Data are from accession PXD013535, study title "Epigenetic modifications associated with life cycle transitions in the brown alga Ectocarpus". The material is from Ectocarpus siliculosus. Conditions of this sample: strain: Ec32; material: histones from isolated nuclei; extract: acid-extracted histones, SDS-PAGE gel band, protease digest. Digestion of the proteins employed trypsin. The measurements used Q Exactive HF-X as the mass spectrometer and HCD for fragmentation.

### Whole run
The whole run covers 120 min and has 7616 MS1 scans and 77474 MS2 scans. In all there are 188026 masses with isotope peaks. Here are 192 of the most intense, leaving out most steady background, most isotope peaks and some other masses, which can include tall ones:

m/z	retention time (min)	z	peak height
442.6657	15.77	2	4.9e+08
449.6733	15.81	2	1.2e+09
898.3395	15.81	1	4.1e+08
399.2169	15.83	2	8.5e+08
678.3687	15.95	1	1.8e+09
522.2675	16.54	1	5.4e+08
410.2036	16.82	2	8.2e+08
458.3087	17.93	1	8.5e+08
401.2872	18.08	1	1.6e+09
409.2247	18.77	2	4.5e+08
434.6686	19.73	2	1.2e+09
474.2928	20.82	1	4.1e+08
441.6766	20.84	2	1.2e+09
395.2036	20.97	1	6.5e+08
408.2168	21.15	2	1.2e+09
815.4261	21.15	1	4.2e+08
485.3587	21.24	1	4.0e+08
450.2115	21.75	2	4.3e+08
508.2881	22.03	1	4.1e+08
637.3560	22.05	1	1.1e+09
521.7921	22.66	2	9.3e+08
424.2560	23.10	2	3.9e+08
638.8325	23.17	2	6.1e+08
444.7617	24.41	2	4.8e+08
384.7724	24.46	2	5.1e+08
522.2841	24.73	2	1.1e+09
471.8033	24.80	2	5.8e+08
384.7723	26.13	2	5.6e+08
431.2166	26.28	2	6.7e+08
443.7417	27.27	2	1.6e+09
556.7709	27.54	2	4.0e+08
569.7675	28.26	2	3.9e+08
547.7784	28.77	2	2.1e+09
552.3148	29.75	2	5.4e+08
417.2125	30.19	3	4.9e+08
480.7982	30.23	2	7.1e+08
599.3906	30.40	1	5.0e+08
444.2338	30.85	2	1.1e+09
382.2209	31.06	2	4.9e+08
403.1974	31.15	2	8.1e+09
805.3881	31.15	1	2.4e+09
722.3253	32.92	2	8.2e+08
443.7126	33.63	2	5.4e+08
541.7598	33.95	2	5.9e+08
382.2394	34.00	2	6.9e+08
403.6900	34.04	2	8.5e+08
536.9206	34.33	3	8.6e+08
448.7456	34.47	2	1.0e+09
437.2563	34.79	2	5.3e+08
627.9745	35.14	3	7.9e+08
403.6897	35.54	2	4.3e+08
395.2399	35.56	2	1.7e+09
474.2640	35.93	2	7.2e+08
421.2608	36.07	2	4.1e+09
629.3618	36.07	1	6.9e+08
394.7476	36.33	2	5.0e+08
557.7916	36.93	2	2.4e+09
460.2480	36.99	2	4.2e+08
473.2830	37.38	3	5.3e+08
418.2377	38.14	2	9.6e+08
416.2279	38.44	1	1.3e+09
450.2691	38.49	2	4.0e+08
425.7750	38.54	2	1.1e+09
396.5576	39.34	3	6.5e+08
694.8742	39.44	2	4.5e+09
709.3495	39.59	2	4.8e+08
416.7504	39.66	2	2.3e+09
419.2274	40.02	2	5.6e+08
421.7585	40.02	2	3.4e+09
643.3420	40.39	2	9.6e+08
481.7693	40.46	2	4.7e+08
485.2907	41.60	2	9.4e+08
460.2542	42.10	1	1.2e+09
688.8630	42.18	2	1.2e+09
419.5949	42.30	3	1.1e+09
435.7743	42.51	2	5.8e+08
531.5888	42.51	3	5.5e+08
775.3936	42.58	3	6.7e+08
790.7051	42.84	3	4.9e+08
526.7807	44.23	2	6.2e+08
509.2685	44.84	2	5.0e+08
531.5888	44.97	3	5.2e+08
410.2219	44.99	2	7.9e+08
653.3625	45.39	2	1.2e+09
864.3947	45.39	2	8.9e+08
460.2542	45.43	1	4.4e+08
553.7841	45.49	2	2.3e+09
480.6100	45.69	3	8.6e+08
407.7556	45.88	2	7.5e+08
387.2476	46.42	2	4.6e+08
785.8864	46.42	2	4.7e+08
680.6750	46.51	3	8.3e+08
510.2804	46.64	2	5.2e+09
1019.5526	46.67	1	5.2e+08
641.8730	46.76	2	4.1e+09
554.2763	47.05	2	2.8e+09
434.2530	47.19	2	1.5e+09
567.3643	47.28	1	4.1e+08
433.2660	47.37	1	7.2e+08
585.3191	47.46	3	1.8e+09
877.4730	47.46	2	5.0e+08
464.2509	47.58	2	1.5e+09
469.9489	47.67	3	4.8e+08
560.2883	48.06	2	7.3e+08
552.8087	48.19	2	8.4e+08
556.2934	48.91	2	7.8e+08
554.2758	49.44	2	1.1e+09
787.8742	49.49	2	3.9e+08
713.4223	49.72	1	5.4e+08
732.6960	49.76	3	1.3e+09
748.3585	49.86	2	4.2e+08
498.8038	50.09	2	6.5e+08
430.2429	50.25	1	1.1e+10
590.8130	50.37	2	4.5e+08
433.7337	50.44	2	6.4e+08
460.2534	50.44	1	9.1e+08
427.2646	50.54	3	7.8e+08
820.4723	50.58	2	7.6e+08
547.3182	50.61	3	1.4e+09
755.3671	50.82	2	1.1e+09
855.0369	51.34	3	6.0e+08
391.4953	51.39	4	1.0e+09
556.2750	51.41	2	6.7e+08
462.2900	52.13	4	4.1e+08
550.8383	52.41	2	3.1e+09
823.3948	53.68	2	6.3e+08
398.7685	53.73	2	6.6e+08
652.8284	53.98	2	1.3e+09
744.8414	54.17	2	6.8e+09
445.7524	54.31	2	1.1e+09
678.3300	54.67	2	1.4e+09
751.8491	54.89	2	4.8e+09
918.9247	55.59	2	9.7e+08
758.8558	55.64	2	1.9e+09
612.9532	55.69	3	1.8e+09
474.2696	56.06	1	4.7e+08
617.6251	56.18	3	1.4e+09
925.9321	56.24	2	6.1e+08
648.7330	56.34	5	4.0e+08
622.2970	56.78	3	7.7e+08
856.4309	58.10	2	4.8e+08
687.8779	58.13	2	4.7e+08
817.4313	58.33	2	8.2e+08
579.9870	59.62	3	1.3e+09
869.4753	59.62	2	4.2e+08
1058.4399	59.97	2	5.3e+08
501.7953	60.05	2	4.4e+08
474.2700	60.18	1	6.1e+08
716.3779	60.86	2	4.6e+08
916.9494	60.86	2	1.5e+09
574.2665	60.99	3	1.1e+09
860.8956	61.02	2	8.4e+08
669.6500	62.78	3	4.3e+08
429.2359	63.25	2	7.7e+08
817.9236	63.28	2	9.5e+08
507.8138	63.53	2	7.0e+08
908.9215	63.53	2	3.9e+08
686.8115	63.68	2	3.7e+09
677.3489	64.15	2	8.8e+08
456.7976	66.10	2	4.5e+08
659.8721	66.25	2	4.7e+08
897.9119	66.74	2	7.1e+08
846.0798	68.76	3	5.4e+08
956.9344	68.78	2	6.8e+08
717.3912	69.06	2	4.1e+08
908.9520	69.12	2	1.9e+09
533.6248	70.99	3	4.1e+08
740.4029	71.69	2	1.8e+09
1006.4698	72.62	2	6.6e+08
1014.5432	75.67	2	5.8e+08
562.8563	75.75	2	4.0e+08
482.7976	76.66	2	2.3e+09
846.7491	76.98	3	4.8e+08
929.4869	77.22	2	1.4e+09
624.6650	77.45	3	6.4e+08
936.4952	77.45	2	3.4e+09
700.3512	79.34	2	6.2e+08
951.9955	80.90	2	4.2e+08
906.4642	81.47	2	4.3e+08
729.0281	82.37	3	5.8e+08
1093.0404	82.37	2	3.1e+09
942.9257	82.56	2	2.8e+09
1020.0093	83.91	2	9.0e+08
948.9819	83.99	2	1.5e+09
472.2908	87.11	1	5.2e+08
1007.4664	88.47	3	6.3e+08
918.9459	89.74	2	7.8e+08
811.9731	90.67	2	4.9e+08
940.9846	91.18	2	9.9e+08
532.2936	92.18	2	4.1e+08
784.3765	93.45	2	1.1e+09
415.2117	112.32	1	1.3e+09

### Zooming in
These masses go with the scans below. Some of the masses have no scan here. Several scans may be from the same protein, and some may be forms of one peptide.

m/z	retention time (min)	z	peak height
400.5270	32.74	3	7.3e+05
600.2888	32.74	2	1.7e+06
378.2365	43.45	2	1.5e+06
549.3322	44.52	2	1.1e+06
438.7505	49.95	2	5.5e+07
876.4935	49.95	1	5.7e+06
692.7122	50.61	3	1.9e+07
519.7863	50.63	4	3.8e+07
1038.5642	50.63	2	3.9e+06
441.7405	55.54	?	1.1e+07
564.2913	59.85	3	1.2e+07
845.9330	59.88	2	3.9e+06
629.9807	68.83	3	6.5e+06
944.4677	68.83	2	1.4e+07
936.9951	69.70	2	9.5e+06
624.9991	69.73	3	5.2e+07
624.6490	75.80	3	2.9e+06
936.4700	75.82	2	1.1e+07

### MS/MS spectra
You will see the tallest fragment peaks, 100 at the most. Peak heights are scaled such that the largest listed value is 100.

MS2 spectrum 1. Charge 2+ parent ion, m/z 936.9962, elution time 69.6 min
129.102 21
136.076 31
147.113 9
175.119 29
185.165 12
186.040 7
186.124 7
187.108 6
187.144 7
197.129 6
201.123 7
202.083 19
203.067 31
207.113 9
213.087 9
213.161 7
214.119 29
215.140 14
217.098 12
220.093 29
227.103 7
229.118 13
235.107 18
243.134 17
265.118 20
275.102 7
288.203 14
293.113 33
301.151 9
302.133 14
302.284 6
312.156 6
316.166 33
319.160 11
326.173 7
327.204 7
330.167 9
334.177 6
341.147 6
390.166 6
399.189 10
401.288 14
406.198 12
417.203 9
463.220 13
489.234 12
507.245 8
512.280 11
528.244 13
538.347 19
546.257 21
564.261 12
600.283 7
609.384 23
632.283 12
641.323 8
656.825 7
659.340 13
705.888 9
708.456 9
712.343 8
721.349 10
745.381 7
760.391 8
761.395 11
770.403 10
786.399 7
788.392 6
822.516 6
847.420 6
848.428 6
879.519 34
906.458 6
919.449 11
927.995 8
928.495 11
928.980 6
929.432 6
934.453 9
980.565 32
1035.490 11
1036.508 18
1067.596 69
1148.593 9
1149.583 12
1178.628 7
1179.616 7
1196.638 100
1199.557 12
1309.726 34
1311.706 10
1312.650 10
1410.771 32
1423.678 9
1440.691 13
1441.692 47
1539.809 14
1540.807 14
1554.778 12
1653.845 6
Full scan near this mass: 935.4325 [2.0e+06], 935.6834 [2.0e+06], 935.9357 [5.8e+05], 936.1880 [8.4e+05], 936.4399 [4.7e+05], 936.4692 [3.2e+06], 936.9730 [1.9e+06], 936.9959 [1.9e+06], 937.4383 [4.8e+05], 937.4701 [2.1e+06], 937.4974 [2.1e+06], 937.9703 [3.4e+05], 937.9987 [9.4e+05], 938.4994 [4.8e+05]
Peptide: FSVETIESTGNVAHLLR (prob. 0.99)
Assigned peaks: 1196.638 [y11]; 1067.596 [y10]; 1309.726 [y12]; 879.519 [y8]; 316.166 [b3-18]; 1410.771 [y13]; 980.565 [y9]; 175.119 [y1]; 214.119 [int. NV]; 609.384 [y5]; 546.257 [b5-18]; 538.347 [y4]; 235.107 [b2]; 243.134 [int. IE]; 401.288 [y3]; 215.140 [int. TI]; 1540.807 [y14 13C]; 288.203 [y2]; 1539.809 [y14]; 229.118 [int. VE]; 463.220 [b4]; 659.340 [b6-18]; 217.098 [b2-18]; 564.261 [b5]; 928.495 [precursor-18^2+ 13C]; 770.403 [y14^2+]; 207.113 [a2]; 705.888 [y13^2+]; 330.167 [int. VET]; 708.456 [y6]; 927.995 [precursor-18^2+]; 1178.628 [y11-18]; 187.144 [int. TI-28]; 1179.616 [y11-17]; 201.123 [int. VE-28]; 186.124 [int. NV-28]; 788.392 [b7-18]; 187.108 [int. SV]; 312.156 [int. VET-18]; 334.177 [b3]; 197.129 [int. TI-18]

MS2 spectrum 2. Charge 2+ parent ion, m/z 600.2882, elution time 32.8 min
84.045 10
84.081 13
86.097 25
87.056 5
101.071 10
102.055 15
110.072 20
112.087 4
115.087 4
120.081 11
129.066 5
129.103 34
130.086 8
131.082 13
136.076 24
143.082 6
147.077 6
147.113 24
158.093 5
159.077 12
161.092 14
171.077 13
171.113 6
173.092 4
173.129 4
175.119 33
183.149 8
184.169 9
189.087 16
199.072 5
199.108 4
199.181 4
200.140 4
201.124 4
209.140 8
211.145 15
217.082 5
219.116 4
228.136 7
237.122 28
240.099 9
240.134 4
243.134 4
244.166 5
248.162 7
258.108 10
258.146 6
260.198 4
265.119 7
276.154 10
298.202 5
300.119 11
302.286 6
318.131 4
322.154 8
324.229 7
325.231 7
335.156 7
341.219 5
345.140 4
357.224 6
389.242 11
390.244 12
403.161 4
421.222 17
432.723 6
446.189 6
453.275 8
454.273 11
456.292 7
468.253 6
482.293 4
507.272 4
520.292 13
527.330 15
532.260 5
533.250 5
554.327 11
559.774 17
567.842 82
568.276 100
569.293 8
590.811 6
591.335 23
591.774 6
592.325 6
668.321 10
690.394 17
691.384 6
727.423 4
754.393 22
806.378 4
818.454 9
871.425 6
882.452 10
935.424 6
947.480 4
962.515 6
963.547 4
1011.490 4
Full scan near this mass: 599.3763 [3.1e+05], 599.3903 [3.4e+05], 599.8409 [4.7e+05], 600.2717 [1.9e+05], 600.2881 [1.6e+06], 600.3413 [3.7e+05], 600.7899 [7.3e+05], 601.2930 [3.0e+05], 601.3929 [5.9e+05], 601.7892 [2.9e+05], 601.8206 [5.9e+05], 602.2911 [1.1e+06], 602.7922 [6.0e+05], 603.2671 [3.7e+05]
Peptide: TSEQYAVVM[+15.9949]R (prob. 0.99)
Assigned peaks: 175.119 [y1]; 136.076 [immonium Y]; 591.335 [y5]; 754.393 [y6]; 421.222 [y3]; 690.394 [y6-64]; 189.087 [b2]; 102.055 [immonium E]; 527.330 [y5-64]; 161.092 [a2]; 171.077 [b2-18]; 520.292 [y4]; 300.119 [b3-18]; 882.452 [y7]; 84.045 [immonium E-18]; 101.071 [immonium Q]; 818.454 [y7-64]; 322.154 [y2]; 456.292 [y4-64]; 591.774 [precursor-17^2+]; 357.224 [y3-64]; 446.189 [b4]; 158.093 [y1-17]; 318.131 [b3]; 112.087 [immonium R-17]; 1011.490 [y8]; 345.140 [int. SEQ]

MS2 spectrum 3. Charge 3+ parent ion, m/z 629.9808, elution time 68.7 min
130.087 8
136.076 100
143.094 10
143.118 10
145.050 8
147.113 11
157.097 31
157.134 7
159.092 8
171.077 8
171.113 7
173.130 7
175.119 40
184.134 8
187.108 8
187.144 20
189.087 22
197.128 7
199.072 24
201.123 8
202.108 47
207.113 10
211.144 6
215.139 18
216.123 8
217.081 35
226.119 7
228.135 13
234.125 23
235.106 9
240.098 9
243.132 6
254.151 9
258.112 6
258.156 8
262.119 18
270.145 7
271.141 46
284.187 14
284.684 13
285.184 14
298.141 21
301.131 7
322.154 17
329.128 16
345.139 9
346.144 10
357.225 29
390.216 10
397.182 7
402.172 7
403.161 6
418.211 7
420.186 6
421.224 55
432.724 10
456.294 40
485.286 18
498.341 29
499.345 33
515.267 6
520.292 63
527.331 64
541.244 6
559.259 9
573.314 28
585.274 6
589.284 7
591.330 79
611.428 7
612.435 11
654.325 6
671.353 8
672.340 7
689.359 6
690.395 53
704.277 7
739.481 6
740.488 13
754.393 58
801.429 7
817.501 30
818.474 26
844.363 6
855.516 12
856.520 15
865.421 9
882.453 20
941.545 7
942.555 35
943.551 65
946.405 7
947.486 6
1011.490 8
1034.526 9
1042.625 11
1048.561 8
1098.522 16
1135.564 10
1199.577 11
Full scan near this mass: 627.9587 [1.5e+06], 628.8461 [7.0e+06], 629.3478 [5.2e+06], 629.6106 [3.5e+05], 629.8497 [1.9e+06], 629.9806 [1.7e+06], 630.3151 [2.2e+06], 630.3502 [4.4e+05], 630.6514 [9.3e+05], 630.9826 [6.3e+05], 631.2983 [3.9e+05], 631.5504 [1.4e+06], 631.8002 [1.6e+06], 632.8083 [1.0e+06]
Compared with scan 2, the neutral mass is about 688.36 Da heavier. The peaks in common include that scan's y1, y2, y3, y4, y5, y6, y7 and y8.
Peptide: GVNFGTLTSEQYAVVM[+15.9949]R (prob. 0.99)
Assigned peaks: 136.076 [immonium Y]; 591.330 [y5]; 527.331 [y5-64]; 520.292 [y4]; 754.393 [y6]; 421.224 [y3]; 690.395 [y6-64]; 271.141 [b3]; 456.294 [y4-64]; 175.119 [y1]; 157.097 [b2]; 357.225 [y3-64]; 882.453 [y7]; 322.154 [y2]; 1098.522 [y9]; 1199.577 [y10]; 390.216 [a4]; 345.139 [int. SEQ]; 865.421 [y7-17]; 1034.526 [y9-64]; 1011.490 [y8]; 258.156 [y2-64]; 671.353 [b7-18]; 418.211 [b4]; 672.340 [b7-17]; 689.359 [b7]; 420.186 [int. NFGT]
Another precursor seems to contribute: DTVSDQLPLIR (2+), giving 217.081 [b2]; 498.341 [y4]; 611.428 [y5]; 739.481 [y6]; 941.545 [y8]

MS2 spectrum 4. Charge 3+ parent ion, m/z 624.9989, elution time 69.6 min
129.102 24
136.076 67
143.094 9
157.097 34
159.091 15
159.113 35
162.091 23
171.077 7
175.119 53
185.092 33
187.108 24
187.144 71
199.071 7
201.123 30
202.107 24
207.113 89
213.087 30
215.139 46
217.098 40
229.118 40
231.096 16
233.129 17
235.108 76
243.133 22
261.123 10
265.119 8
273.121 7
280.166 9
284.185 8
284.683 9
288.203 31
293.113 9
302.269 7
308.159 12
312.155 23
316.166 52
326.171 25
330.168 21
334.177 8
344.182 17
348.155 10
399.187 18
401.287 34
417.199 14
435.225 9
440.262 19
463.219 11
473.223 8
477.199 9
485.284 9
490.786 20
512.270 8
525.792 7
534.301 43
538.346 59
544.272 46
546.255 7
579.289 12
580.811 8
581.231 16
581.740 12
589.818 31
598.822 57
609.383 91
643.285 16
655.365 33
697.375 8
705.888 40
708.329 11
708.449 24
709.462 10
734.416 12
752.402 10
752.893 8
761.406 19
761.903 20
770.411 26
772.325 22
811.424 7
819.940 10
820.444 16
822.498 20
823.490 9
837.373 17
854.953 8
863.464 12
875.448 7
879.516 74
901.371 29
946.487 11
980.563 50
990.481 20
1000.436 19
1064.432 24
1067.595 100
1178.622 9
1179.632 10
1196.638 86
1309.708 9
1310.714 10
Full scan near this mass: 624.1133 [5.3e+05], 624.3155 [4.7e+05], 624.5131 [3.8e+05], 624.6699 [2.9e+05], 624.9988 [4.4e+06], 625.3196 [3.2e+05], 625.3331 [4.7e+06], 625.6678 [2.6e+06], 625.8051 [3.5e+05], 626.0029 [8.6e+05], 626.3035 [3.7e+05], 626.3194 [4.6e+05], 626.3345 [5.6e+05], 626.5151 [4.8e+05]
Same neutral mass as scan 1, at another charge and at about the same time. The peaks in common include that scan's y5, y6, y8, y9, y10, y11, y13^2+ and y14^2+.
Peptide: FSVETIESTGNVAHLLR (prob. 0.99)
Assigned peaks: 1067.595 [y10]; 609.383 [y5]; 207.113 [a2]; 1196.638 [y11]; 235.108 [b2]; 879.516 [y8]; 187.144 [int. TI-28]; 538.346 [y4]; 598.822 [y11^2+]; 175.119 [y1]; 316.166 [b3-18]; 980.563 [y9]; 215.139 [int. TI]; 534.301 [y10^2+]; 217.098 [b2-18]; 229.118 [int. VE]; 705.888 [y13^2+]; 159.113 [int. SV-28]; 401.287 [y3]; 655.365 [y12^2+]; 589.818 [y11-18^2+]; 288.203 [y2]; 213.087 [int. ET-18]; 201.123 [int. VE-28]; 770.411 [y14^2+]; 326.171 [int. ETI-18]; 187.108 [int. SV]; 708.449 [y6]; 312.155 [int. VET-18]; 243.133 [int. IE]; 330.168 [int. VET]; 822.498 [y7]; 490.786 [y9^2+]; 761.903 [y14-17^2+]; 440.262 [y8^2+]; 761.406 [y14-18^2+]; 344.182 [int. ETI]; 231.096 [int. ET]; 820.444 [y15^2+ 13C]; 417.199 [int. SVET]; 863.464 [y16^2+]; 463.219 [b4]; 1179.632 [y11-18 13C]; 819.940 [y15^2+]; 435.225 [a4]; 1178.622 [y11-18]; 334.177 [b3]; 854.953 [y16-17^2+]; 473.223 [int. ETIE]; 697.375 [y13-17^2+]; 811.424 [y15-17^2+]; 273.121 [int. TGN]; 546.255 [b5-18]; 525.792 [y10-17^2+]

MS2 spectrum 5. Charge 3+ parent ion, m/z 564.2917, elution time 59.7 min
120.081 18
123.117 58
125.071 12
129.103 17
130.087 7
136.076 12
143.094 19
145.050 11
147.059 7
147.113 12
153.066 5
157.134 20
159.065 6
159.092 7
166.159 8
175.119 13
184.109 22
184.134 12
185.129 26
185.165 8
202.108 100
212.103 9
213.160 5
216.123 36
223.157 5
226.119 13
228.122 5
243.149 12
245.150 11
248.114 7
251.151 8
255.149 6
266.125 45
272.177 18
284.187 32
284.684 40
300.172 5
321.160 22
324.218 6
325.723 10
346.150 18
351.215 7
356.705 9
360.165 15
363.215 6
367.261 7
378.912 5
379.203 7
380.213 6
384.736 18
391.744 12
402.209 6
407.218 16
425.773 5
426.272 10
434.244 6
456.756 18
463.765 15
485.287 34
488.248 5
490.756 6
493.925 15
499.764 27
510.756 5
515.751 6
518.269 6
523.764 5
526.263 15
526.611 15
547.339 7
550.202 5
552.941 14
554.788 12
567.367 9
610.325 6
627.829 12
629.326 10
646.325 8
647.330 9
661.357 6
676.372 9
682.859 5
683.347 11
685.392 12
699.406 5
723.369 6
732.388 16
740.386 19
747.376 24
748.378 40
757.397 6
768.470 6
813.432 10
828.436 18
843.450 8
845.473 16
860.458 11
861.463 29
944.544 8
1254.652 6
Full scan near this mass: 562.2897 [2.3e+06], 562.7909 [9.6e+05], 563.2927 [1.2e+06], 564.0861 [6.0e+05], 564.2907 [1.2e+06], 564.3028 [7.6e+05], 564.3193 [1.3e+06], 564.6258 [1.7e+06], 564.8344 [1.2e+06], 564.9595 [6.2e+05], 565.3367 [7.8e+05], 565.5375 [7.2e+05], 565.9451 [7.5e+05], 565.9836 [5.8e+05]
Peptide: NPPQGGDLVHELIC[+71.0371]K (prob. 0.40)
Assigned peaks: 184.109 [a2]; 321.160 [y2]; 740.386 [y13^2+]; 456.756 [y7^2+]; 129.103 [y1-18]; 407.218 [y6^2+]; 493.925 [y13^3+]; 627.829 [y11^2+]; 147.113 [y1]; 683.347 [y12-17^2+]; 813.432 [y6]; 676.372 [y5]; 212.103 [b2]; 130.087 [y1-17]; 434.244 [y3]; 1254.652 [y11]; 682.859 [y12-18^2+]

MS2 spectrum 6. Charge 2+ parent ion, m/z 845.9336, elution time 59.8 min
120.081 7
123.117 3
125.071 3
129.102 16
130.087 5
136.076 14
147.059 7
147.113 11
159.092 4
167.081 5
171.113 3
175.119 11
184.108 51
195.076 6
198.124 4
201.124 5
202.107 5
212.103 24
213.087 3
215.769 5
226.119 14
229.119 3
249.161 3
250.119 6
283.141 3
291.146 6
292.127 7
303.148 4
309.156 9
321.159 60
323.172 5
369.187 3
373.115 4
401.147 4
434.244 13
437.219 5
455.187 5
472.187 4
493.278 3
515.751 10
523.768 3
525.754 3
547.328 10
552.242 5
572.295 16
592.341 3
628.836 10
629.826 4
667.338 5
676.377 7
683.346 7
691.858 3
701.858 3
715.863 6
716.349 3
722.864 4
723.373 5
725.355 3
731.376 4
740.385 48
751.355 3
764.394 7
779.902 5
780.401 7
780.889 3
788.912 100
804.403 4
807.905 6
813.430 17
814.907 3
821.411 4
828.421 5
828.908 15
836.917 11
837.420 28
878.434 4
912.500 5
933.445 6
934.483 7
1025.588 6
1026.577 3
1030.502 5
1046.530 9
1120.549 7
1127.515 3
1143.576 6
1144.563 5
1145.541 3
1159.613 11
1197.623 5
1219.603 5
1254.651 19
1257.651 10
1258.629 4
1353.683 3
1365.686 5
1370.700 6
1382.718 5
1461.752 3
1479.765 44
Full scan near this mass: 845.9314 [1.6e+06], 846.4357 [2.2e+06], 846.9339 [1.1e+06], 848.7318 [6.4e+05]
Peptide: NPPQGGDLVHELIC[+71.0371]K (prob. 0.90)
Assigned peaks: 788.912 [y14^2+]; 321.159 [y2]; 184.108 [a2]; 740.385 [y13^2+]; 1479.765 [y13]; 837.420 [precursor-17^2+]; 212.103 [b2]; 1254.651 [y11]; 813.430 [y6]; 129.102 [y1-18]; 226.119 [int. PQ]; 434.244 [y3]; 147.113 [y1]; 547.328 [y4]; 309.156 [b3]; 292.127 [b3-17]; 676.377 [y5]; 683.346 [y12-17^2+]; 780.401 [y14-17^2+]; 195.076 [b2-17]; 291.146 [b3-18]; 1025.588 [y8]; 1370.700 [b13]; 201.124 [int. DL-28]; 1197.623 [y10]; 1365.686 [y12-17]; 437.219 [b4]; 1382.718 [y12]; 130.087 [y1-17]; 455.187 [int. PQGGD]; 323.172 [int. PPQ]; 552.242 [int. PPQGGD]; 912.500 [y7]; 779.902 [y14-18^2+]; 731.376 [y13-18^2+]; 878.434 [b9]; 198.124 [int. PQ-28]; 303.148 [y2-18]; 283.141 [int. PQG]; 493.278 [int. HELI]; 1461.752 [y13-18]; 1127.515 [b11-17]; 691.858 [y12^2+]; 1353.683 [b13-17]; 229.119 [int. DL]

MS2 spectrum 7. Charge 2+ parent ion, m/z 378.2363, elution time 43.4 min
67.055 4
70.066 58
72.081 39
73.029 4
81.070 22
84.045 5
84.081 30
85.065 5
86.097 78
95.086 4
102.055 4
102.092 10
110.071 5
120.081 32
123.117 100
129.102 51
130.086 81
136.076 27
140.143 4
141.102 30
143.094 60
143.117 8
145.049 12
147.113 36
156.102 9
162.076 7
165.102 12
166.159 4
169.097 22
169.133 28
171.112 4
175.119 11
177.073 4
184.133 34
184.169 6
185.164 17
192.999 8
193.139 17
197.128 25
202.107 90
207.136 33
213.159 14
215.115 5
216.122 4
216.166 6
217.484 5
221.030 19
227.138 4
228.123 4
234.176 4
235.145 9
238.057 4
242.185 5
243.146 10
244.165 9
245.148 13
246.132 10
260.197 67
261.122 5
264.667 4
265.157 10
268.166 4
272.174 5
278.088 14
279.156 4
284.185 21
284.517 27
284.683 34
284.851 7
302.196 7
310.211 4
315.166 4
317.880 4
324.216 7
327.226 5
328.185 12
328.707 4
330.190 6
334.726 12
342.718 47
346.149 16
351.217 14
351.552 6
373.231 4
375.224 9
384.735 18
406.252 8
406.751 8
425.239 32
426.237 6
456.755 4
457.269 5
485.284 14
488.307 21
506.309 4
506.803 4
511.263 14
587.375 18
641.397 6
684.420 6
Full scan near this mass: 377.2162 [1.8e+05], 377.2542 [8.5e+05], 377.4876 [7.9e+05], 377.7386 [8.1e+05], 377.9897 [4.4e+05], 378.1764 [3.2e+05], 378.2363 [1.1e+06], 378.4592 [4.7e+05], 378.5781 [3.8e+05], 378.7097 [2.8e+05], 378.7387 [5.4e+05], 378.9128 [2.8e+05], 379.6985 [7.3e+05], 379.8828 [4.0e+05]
Peptide: APVLDLK (prob. 0.99)
Assigned peaks: 130.086 [y1-17]; 86.097 [immonium L/I]; 260.197 [y2]; 70.066 [immonium P]; 129.102 [y1-18]; 342.718 [y6^2+]; 72.081 [immonium V]; 147.113 [y1]; 425.239 [int. PVLD]; 84.081 [immonium K-17]; 141.102 [a2]; 169.097 [b2]; 488.307 [y4]; 587.375 [y5]; 328.185 [int. VLD]; 375.224 [y3]; 242.185 [y2-18]; 268.166 [b3]; 310.211 [int. PVL]

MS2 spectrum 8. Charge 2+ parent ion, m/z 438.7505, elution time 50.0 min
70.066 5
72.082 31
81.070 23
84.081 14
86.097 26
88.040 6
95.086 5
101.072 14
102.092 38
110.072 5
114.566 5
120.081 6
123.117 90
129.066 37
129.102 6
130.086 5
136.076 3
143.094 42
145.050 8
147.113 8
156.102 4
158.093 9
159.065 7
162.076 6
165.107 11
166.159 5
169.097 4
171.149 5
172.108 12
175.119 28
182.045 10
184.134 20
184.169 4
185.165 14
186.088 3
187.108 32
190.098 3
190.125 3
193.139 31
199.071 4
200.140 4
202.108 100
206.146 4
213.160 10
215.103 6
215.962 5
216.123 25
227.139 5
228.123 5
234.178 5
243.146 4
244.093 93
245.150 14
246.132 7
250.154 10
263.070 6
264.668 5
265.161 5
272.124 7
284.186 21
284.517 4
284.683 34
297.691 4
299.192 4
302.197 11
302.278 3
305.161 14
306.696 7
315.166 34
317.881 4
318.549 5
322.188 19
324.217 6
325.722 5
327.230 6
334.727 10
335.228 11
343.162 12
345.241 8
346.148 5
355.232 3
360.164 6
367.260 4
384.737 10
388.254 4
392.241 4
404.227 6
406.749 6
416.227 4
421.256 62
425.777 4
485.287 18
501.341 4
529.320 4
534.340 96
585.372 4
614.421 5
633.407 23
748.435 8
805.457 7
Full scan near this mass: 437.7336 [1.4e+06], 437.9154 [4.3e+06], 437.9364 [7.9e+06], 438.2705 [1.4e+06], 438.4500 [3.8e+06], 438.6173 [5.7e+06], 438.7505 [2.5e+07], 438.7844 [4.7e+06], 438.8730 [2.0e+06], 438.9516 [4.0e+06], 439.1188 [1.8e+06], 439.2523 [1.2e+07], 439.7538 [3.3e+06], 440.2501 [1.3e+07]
Peptide: AGDVIVFR (prob. 0.99)
Assigned peaks: 534.340 [y4]; 244.093 [b3]; 421.256 [y3]; 129.066 [b2]; 315.166 [a4]; 72.082 [immonium V]; 175.119 [y1]; 86.097 [immonium L/I]; 633.407 [y5]; 322.188 [y2]; 305.161 [y2-17]; 101.072 [a2]; 343.162 [b4]; 158.093 [y1-17]; 748.435 [y6]; 805.457 [y7]; 272.124 [int. GDV]; 88.040 [immonium D]; 404.227 [y3-17]; 120.081 [immonium F]

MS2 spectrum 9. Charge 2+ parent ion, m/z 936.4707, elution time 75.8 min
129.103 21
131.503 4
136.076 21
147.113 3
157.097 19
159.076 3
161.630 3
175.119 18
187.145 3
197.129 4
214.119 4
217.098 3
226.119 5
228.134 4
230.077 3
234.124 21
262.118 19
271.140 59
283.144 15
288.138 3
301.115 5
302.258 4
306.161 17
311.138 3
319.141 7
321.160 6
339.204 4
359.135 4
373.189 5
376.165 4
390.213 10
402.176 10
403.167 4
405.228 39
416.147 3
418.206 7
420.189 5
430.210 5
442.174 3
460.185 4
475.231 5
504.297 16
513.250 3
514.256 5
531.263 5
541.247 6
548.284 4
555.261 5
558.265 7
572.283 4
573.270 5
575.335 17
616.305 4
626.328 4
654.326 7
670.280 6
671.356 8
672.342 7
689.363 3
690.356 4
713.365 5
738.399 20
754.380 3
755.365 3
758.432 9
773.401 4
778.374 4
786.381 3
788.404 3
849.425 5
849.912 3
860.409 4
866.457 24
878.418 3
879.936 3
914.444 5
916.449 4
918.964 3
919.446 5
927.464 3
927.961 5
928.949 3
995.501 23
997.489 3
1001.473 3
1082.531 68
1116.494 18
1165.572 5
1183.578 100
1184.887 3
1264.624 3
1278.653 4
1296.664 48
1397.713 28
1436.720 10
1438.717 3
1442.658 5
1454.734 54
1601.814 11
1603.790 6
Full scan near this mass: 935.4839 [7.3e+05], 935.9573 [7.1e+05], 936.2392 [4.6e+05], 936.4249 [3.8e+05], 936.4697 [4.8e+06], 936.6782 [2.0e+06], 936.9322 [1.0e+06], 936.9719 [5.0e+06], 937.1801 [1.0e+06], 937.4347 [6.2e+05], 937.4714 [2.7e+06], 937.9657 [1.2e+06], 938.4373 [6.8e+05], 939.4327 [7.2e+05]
Compared with scan 3, this peptide measures about 15.99 Da lighter. Recurring here: scan 3's b2, b3, b4, b7 and y1. Shifted by that mass: that scan's y2 to 306.161, y3 to 405.228, y4 to 504.297, y5 to 575.335, y6 to 738.399.
Peptide: GVNFGTLTSEQYAVVMR (prob. 0.99)
Assigned peaks: 1183.578 [y10]; 1082.531 [y9]; 271.140 [b3]; 1454.734 [y13]; 1296.664 [y11]; 405.228 [y3]; 1397.713 [y12]; 866.457 [y7]; 995.501 [y8]; 129.103 [a2]; 136.076 [immonium Y]; 234.124 [int. NF-28]; 738.399 [y6]; 262.118 [int. NF]; 157.097 [b2]; 175.119 [y1]; 306.161 [y2]; 575.335 [y5]; 504.297 [y4]; 1601.814 [y14]; 1436.720 [y13-18]; 390.213 [a4]; 671.356 [b7-18]; 558.265 [b6-18]; 672.342 [b7-17]; 319.141 [int. NFG]; 418.206 [b4]; 1165.572 [y10-18]; 927.961 [precursor-17^2+]; 849.425 [y7-17]; 475.231 [b5]; 420.189 [int. NFGT]; 690.356 [y12-18^2+]; 1278.653 [y11-18]; 860.409 [b9-17]; 214.119 [int. VN]; 159.076 [int. GT]; 927.464 [precursor-18^2+]; 689.363 [b7]; 849.912 [y15-17^2+]

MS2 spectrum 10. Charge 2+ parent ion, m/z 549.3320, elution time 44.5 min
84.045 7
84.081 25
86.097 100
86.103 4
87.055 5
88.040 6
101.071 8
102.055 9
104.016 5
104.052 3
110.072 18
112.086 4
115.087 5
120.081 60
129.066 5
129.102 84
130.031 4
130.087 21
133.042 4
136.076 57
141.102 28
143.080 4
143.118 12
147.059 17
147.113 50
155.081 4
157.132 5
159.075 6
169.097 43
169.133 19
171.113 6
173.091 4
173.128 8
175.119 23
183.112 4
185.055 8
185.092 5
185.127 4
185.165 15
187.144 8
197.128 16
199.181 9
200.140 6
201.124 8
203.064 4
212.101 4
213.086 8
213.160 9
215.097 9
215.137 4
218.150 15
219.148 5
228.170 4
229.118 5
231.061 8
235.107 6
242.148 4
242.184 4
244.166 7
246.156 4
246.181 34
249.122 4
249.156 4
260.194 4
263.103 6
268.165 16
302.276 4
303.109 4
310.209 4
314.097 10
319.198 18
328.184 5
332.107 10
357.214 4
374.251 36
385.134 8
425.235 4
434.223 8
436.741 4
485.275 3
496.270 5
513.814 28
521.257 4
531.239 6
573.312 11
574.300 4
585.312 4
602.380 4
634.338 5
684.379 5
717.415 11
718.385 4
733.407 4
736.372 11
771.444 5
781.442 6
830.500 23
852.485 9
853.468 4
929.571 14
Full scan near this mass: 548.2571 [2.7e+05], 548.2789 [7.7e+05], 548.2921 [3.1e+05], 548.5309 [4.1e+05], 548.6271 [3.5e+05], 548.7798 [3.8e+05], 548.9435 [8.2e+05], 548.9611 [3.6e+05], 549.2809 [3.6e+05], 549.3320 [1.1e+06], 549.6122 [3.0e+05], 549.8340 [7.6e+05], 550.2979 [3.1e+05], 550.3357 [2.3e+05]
Compared with scan 7, this peptide measures about 342.19 Da heavier. The peaks in common include scan 7's b2, b3 and y1. Shifted by that mass, divided by the ion's charge: scan 7's y3 to 717.415 (y6 here), y4 to 830.500 (y7 here), y5 to 929.571 (y8 here), y6^2+ to 513.814 (y9^2+ here).
Peptide: APVLDLKDVK (prob. 0.99)
Assigned peaks: 86.097 [immonium L/I]; 129.102 [y1-18]; 147.113 [y1]; 169.097 [b2]; 246.181 [y2]; 513.814 [y9^2+]; 141.102 [a2]; 84.081 [immonium K-17]; 830.500 [y7]; 130.087 [y1-17]; 268.165 [b3]; 929.571 [y8]; 717.415 [y6]; 852.485 [b8]; 88.040 [immonium D]; 228.170 [y2-18]; 357.214 [int. DLK]

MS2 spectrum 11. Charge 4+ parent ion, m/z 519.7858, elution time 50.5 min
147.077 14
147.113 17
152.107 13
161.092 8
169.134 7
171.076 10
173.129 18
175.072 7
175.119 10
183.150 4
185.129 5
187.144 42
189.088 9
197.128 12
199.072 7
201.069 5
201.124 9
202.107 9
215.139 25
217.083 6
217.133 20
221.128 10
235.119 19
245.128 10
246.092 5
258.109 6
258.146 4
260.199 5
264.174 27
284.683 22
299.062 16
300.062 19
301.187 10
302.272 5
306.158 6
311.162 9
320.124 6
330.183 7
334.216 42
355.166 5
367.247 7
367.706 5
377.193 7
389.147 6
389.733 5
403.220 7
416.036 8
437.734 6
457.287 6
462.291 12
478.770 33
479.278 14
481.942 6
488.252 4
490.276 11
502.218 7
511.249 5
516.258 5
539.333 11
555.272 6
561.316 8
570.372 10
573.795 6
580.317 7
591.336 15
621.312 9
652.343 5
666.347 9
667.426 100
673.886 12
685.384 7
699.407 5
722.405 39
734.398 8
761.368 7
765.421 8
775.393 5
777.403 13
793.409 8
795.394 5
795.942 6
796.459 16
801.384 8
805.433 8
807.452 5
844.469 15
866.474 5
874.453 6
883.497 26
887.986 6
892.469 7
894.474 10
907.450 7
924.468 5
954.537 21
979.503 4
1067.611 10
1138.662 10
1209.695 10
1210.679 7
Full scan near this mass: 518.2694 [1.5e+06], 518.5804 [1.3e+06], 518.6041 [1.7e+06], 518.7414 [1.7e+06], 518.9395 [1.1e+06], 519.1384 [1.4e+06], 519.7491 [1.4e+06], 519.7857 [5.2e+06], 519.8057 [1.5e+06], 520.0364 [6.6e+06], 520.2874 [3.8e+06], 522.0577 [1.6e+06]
Peptide: LTSSPFPHAALASEPLRPGK (prob. 0.99)
Assigned peaks: 667.426 [y6]; 334.216 [y6^2+]; 187.144 [a2]; 722.405 [y14^2+]; 883.497 [y8]; 215.139 [b2]; 954.537 [y9]; 217.133 [int. PF-28]; 235.119 [int. PH]; 147.113 [y1]; 796.459 [y7]; 844.469 [y16^2+]; 147.077 [int. SS-28]; 197.128 [b2-18]; 673.886 [y13^2+]; 490.276 [int. PHAAL]; 171.076 [int. TS-18]; 1067.611 [y10]; 1138.662 [y11]; 570.372 [y5]; 1209.695 [y12]; 301.187 [y3]; 245.128 [int. PF]; 621.312 [int. PFPHAA]; 189.088 [int. TS]; 161.092 [int. TS-28]; 561.316 [y11-17^2+]; 367.247 [int. PLR]; 377.193 [int. PHAA]; 175.072 [int. SS]; 199.072 [int. SE-18]; 457.287 [y4]; 887.986 [y17^2+]; 217.083 [int. SE]; 306.158 [int. PHA]; 481.942 [y14^3+]; 795.942 [y15^2+]; 866.474 [y8-17]; 185.129 [int. AL]; 389.733 [y7-18^2+]

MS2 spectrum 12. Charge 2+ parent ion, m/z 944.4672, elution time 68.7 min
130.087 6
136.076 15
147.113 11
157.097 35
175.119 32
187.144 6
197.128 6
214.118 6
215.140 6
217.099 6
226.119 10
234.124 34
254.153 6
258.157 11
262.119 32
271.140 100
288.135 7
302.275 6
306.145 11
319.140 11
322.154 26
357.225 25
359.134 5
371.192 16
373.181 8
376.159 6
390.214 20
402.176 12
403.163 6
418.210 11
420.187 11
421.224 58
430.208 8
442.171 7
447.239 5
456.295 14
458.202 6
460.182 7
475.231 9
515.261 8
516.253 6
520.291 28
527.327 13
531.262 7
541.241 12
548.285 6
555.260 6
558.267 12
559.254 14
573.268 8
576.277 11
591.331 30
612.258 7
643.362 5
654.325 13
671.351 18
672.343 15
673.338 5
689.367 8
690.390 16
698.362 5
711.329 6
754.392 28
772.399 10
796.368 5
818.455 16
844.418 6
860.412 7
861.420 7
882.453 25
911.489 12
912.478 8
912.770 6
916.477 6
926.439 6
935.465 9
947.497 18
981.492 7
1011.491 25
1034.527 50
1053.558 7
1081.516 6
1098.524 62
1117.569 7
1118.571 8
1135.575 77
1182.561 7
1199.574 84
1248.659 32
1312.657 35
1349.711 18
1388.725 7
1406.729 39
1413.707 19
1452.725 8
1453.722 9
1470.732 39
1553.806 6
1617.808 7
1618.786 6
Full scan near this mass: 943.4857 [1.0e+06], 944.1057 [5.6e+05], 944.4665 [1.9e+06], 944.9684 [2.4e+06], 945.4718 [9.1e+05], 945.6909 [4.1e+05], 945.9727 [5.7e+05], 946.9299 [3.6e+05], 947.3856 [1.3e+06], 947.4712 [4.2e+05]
The same neutral mass as scan 3, in a different charge state and at about the same time. The peaks in common include that scan's y3, y4, y5, y6, y7, y8, y9 and y10.
Peptide: GVNFGTLTSEQYAVVM[+15.9949]R (prob. 0.99)
Assigned peaks: 271.140 [b3]; 1199.574 [y10]; 1135.575 [y10-64]; 1098.524 [y9]; 421.224 [y3]; 1034.527 [y9-64]; 1406.729 [y13-64]; 1470.732 [y13]; 157.097 [b2]; 1312.657 [y11]; 234.124 [int. NF-28]; 1248.659 [y11-64]; 175.119 [y1]; 262.119 [int. NF]; 591.331 [y5]; 520.291 [y4]; 754.392 [y6]; 322.154 [y2]; 1011.491 [y8]; 882.453 [y7]; 357.225 [y3-64]; 390.214 [a4]; 1413.707 [y12]; 947.497 [y8-64]; 671.351 [b7-18]; 1349.711 [y12-64]; 690.390 [y6-64]; 818.455 [y7-64]; 136.076 [immonium Y]; 672.343 [b7-17]; 559.254 [b6-17]; 456.295 [y4-64]; 527.327 [y5-64]; 558.267 [b6-18]; 576.277 [b6]; 319.140 [int. NFG]; 258.157 [y2-64]; 418.210 [b4]; 306.145 [int. FGT]; 420.187 [int. NFGT]; 772.399 [b8-18]; 475.231 [b5]; 1453.722 [y13-18 13C]; 935.465 [precursor-18^2+]; 689.367 [b7]; 1452.725 [y13-18]; 861.420 [b9-17 13C]; 288.135 [int. FGT-18]; 860.412 [b9-17]; 1617.808 [y14]; 197.128 [int. TL-18]; 458.202 [b5-17]; 548.285 [a6]; 187.144 [int. TL-28]; 1553.806 [y14-64]; 215.140 [int. TL]; 214.118 [int. VN]; 447.239 [a5]

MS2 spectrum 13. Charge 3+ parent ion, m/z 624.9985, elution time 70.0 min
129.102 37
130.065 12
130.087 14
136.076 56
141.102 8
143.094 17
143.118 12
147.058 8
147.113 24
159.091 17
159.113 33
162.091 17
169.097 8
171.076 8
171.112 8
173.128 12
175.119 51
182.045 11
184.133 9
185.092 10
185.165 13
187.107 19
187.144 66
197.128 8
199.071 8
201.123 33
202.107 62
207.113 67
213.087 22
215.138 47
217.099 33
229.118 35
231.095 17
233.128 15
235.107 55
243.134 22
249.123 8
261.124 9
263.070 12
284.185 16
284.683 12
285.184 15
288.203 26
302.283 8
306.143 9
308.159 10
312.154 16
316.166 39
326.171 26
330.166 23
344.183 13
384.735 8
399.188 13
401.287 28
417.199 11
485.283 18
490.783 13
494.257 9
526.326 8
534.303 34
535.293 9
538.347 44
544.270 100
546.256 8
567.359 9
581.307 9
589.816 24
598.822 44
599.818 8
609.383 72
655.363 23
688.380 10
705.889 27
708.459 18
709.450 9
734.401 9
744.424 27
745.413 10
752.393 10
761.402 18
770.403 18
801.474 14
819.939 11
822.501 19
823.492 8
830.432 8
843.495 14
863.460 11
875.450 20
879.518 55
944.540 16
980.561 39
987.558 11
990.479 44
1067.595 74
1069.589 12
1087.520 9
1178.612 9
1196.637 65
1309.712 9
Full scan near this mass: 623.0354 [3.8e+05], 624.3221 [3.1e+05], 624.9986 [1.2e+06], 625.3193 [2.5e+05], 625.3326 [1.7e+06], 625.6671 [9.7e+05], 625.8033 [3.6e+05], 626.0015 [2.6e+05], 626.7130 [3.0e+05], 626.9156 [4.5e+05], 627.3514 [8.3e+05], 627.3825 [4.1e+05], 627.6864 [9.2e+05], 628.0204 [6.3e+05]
Same precursor as scan 4 and at about the same time. Recurring here: scan 4's y10^2+, y11, y11^2+, y12^2+, y13^2+, y14^2+, y15^2+ and y16^2+.
Peptide: FSVETIESTGNVAHLLR (prob. 0.99)
Assigned peaks: 1067.595 [y10]; 609.383 [y5]; 207.113 [a2]; 187.144 [int. TI-28]; 1196.637 [y11]; 235.107 [b2]; 879.518 [y8]; 175.119 [y1]; 215.138 [int. TI]; 598.822 [y11^2+]; 538.347 [y4]; 980.561 [y9]; 316.166 [b3-18]; 229.118 [int. VE]; 534.303 [y10^2+]; 217.099 [b2-18]; 201.123 [int. VE-28]; 159.113 [int. SV-28]; 401.287 [y3]; 705.889 [y13^2+]; 326.171 [int. ETI-18]; 288.203 [y2]; 589.816 [y11-18^2+]; 655.363 [y12^2+]; 330.166 [int. VET]; 213.087 [int. ET-18]; 243.134 [int. IE]; 822.501 [y7]; 187.107 [int. SV]; 761.402 [y14-18^2+]; 770.403 [y14^2+]; 231.095 [int. ET]; 312.154 [int. VET-18]; 490.783 [y9^2+]; 344.183 [int. ETI]; 143.118 [int. VA-28]; 417.199 [int. SVET]; 819.939 [y15^2+]; 863.460 [y16^2+]; 1309.712 [y12]; 546.256 [b5-18]; 169.097 [int. SV-18]; 171.112 [int. VA]; 197.128 [int. TI-18]

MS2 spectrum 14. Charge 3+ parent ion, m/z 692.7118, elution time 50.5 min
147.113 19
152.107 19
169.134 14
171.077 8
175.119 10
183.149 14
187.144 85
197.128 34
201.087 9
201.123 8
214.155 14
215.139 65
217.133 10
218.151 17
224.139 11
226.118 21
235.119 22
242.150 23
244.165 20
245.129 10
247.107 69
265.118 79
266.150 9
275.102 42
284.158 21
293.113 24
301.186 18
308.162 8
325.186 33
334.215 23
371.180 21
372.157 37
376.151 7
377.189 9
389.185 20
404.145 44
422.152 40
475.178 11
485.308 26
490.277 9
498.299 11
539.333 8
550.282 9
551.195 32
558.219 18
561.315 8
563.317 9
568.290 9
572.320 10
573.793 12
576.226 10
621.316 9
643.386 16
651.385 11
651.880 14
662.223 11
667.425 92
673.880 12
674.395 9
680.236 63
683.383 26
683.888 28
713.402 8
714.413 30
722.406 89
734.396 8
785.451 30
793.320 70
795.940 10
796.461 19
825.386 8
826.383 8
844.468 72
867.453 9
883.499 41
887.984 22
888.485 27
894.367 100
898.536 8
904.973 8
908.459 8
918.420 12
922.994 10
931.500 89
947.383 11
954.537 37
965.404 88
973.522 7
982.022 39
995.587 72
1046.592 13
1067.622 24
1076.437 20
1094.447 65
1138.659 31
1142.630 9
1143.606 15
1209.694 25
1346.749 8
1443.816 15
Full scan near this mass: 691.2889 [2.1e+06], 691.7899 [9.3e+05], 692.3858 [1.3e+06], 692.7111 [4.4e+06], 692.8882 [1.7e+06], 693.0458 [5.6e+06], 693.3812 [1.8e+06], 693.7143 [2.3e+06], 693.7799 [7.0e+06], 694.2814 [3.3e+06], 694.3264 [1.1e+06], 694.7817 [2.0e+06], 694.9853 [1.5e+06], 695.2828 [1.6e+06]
Same neutral mass as scan 11, at another charge and at about the same time. The peaks in common include that scan's y10, y11, y12, y13^2+, y14^2+, y15^2+, y16^2+ and y17^2+.
Peptide: LTSSPFPHAALASEPLRPGK (prob. 0.99)
Assigned peaks: 667.425 [y6]; 722.406 [y14^2+]; 931.500 [y18^2+]; 187.144 [a2]; 844.468 [y16^2+]; 215.139 [b2]; 883.499 [y8]; 982.022 [y19^2+]; 954.537 [y9]; 197.128 [b2-18]; 1138.659 [y11]; 888.485 [y17^2+ 13C]; 1209.694 [y12]; 1067.622 [y10]; 334.215 [y6^2+]; 887.984 [y17^2+]; 284.158 [b3-18]; 147.113 [y1]; 796.461 [y7]; 301.186 [y3]; 1443.816 [y14]; 673.880 [y13^2+]; 922.994 [y18-17^2+]; 795.940 [y15^2+]; 490.277 [int. PHAAL]; 621.316 [int. PFPHAA]; 561.315 [y11-17^2+]; 713.402 [y14-18^2+]; 1346.749 [y13]
Another precursor seems to contribute: QLM[+15.9949]PLAASAPAVAK (2+), giving 218.151 [y2]; 242.150 [b2]; 389.185 [b3]; 485.308 [y5]; 714.413 [y8]; 785.451 [y9]; 898.536 [y10]; 995.587 [y11]; 1142.630 [y12]

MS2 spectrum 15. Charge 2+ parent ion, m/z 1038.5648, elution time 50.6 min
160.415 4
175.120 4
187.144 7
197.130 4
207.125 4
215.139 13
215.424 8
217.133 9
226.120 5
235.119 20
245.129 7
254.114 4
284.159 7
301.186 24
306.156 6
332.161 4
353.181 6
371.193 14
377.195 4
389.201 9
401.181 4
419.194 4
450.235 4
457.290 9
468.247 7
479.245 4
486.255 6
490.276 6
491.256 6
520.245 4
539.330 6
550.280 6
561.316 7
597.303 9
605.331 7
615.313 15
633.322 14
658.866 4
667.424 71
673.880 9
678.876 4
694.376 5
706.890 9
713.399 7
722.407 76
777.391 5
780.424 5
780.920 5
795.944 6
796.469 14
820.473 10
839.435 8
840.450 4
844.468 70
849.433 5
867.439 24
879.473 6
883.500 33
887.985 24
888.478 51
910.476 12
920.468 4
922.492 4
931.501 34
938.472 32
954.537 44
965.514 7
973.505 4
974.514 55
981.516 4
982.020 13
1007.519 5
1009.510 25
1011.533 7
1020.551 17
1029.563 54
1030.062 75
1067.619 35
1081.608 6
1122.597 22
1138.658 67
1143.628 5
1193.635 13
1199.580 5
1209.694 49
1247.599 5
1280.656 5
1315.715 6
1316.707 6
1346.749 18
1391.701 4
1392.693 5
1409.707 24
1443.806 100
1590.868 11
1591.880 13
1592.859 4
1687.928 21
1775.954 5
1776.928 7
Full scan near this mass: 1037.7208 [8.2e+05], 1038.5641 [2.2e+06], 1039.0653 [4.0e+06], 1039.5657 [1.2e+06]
Same neutral mass as scan 11, at another charge and at about the same time. Shared peaks include scan 11's y10, y11, y12, y13^2+, y14^2+, y15^2+, y16^2+ and y17^2+.
Peptide: LTSSPFPHAALASEPLRPGK (prob. 0.99)
Assigned peaks: 1443.806 [y14]; 722.407 [y14^2+]; 1030.062 [precursor-17^2+]; 667.424 [y6]; 844.468 [y16^2+]; 1138.658 [y11]; 1029.563 [precursor-18^2+]; 888.478 [b17^2+]; 1209.694 [y12]; 954.537 [y9]; 1067.619 [y10]; 931.501 [y18^2+]; 883.500 [y8]; 938.472 [b9]; 1009.510 [b10]; 887.985 [y17^2+]; 1409.707 [b14]; 301.186 [y3]; 867.439 [b8]; 1122.597 [b11]; 1687.928 [y16]; 235.119 [int. PH]; 1346.749 [y13]; 615.313 [b6-18]; 371.193 [b4-18]; 796.469 [y7]; 633.322 [b6]; 1193.635 [b12]; 215.139 [b2]; 982.020 [y19^2+]; 1591.880 [y15 13C]; 910.476 [a9]; 1590.868 [y15]; 457.290 [y4]; 217.133 [int. PF-28]; 389.201 [b4]; 673.880 [y13^2+]; 965.514 [b19^2+]; 468.247 [b5-18]; 561.316 [y11-17^2+]; 284.159 [b3-18]; 605.331 [a6]; 713.399 [y14-18^2+]; 245.129 [int. PF]; 187.144 [a2]; 490.276 [int. PHAAL]; 486.255 [b5]; 795.944 [y15^2+]; 550.280 [int. PFPHA]; 879.473 [b17-18^2+]; 306.156 [int. PHA]; 1775.954 [b17]; 849.433 [b8-18]; 1280.656 [b13]; 1392.693 [b14-18 13C]; 1391.701 [b14-18]; 922.492 [y18-18^2+]; 377.195 [int. PHAA]; 197.130 [b2-18]; 973.505 [y19-17^2+]; 332.161 [int. SPF]; 419.194 [int. SSPF]; 920.468 [b9-18]; 981.516 [a10]; 207.125 [int. PH-28]

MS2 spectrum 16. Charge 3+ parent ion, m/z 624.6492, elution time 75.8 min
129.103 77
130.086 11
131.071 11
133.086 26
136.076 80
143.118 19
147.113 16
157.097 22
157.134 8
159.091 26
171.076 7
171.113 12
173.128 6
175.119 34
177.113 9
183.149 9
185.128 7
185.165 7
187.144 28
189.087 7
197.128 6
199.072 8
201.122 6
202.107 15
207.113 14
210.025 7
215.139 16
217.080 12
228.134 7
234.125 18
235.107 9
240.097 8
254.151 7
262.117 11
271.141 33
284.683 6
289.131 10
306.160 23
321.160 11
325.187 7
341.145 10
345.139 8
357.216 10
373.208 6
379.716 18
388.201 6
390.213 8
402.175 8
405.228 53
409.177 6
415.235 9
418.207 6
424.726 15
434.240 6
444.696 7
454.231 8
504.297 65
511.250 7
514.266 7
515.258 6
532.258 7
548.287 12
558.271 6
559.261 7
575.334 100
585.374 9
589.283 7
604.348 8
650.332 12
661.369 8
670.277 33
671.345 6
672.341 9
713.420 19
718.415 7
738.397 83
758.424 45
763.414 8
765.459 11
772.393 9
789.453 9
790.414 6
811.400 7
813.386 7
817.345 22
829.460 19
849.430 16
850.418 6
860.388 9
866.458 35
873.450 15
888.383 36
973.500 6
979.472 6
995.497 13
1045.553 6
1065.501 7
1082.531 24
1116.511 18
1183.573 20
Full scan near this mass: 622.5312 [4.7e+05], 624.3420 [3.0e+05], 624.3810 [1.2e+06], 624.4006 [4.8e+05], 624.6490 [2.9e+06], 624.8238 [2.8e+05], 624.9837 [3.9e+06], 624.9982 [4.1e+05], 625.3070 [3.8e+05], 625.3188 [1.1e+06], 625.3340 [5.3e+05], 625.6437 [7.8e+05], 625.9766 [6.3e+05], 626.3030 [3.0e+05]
Same neutral mass as scan 9, at another charge and at about the same time. Recurring here: scan 9's y3, y4, y5, y6, y7, y8, y9 and y10.
Peptide: GVNFGTLTSEQYAVVMR (prob. 0.99)
Assigned peaks: 575.334 [y5]; 738.397 [y6]; 136.076 [immonium Y]; 129.103 [a2]; 504.297 [y4]; 405.228 [y3]; 866.458 [y7]; 175.119 [y1]; 271.141 [b3]; 187.144 [int. TL-28]; 1082.531 [y9]; 306.160 [y2]; 157.097 [b2]; 1183.573 [y10]; 143.118 [int. AV-28]; 234.125 [int. NF-28]; 849.430 [y7-17]; 215.139 [int. TL]; 207.113 [int. YA-28]; 995.497 [y8]; 171.113 [int. AV]; 217.080 [int. SE]; 262.117 [int. NF]; 289.131 [y2-17]; 235.107 [int. YA]; 772.393 [b8-18]; 672.341 [b7-17]; 199.072 [int. SE-18]; 390.213 [a4]; 345.139 [int. SEQ]; 1065.501 [y9-17]; 189.087 [int. TS]; 171.076 [int. TS-18]; 790.414 [b8]; 418.207 [b4]; 671.345 [b7-18]; 388.201 [y3-17]; 197.128 [int. TL-18]; 558.271 [b6-18]; 373.208 [int. GTLT]

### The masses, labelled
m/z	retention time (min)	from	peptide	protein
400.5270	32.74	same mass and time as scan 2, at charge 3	TSEQYAVVM[+15.9949]R	Uncharacterized protein (D7FLH0)
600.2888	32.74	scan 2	TSEQYAVVM[+15.9949]R	Uncharacterized protein (D7FLH0)
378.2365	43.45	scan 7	APVLDLK	Uncharacterized protein (D7FLH0)
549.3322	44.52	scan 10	APVLDLKDVK	Uncharacterized protein (D7FLH0)
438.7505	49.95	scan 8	AGDVIVFR	Uncharacterized protein (D7FLH0)
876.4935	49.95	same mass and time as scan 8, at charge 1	AGDVIVFR	Uncharacterized protein (D7FLH0)
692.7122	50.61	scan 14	LTSSPFPHAALASEPLRPGK	Uncharacterized protein (D7FLH0)
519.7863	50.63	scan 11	LTSSPFPHAALASEPLRPGK	Uncharacterized protein (D7FLH0)
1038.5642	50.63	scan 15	LTSSPFPHAALASEPLRPGK	Uncharacterized protein (D7FLH0)
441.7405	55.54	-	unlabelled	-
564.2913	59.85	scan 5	NPPQGGDLVHELIC[+71.0371]K (only a guess)	Uncharacterized protein (D7FLH0), if the peptide is right
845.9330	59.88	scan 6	NPPQGGDLVHELIC[+71.0371]K	Uncharacterized protein (D7FLH0)
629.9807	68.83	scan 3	GVNFGTLTSEQYAVVM[+15.9949]R	Uncharacterized protein (D7FLH0)
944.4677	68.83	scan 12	GVNFGTLTSEQYAVVM[+15.9949]R	Uncharacterized protein (D7FLH0)
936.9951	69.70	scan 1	FSVETIESTGNVAHLLR	Uncharacterized protein (D7FLH0)
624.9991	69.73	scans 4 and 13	FSVETIESTGNVAHLLR	Uncharacterized protein (D7FLH0)
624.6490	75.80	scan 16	GVNFGTLTSEQYAVVMR	Uncharacterized protein (D7FLH0)
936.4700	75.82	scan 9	GVNFGTLTSEQYAVVMR	Uncharacterized protein (D7FLH0)

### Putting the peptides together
- Scans 1, 2, 3, 4, 6, 7, 8, 9, 10, 11, 12, 13, 14, 15 and 16: 8 peptides of Uncharacterized protein (Esi_0016_0019, D7FLH0). These scans cover residues 103-172 and 176-192 of its 446 residues. Scan 5 may belong here too.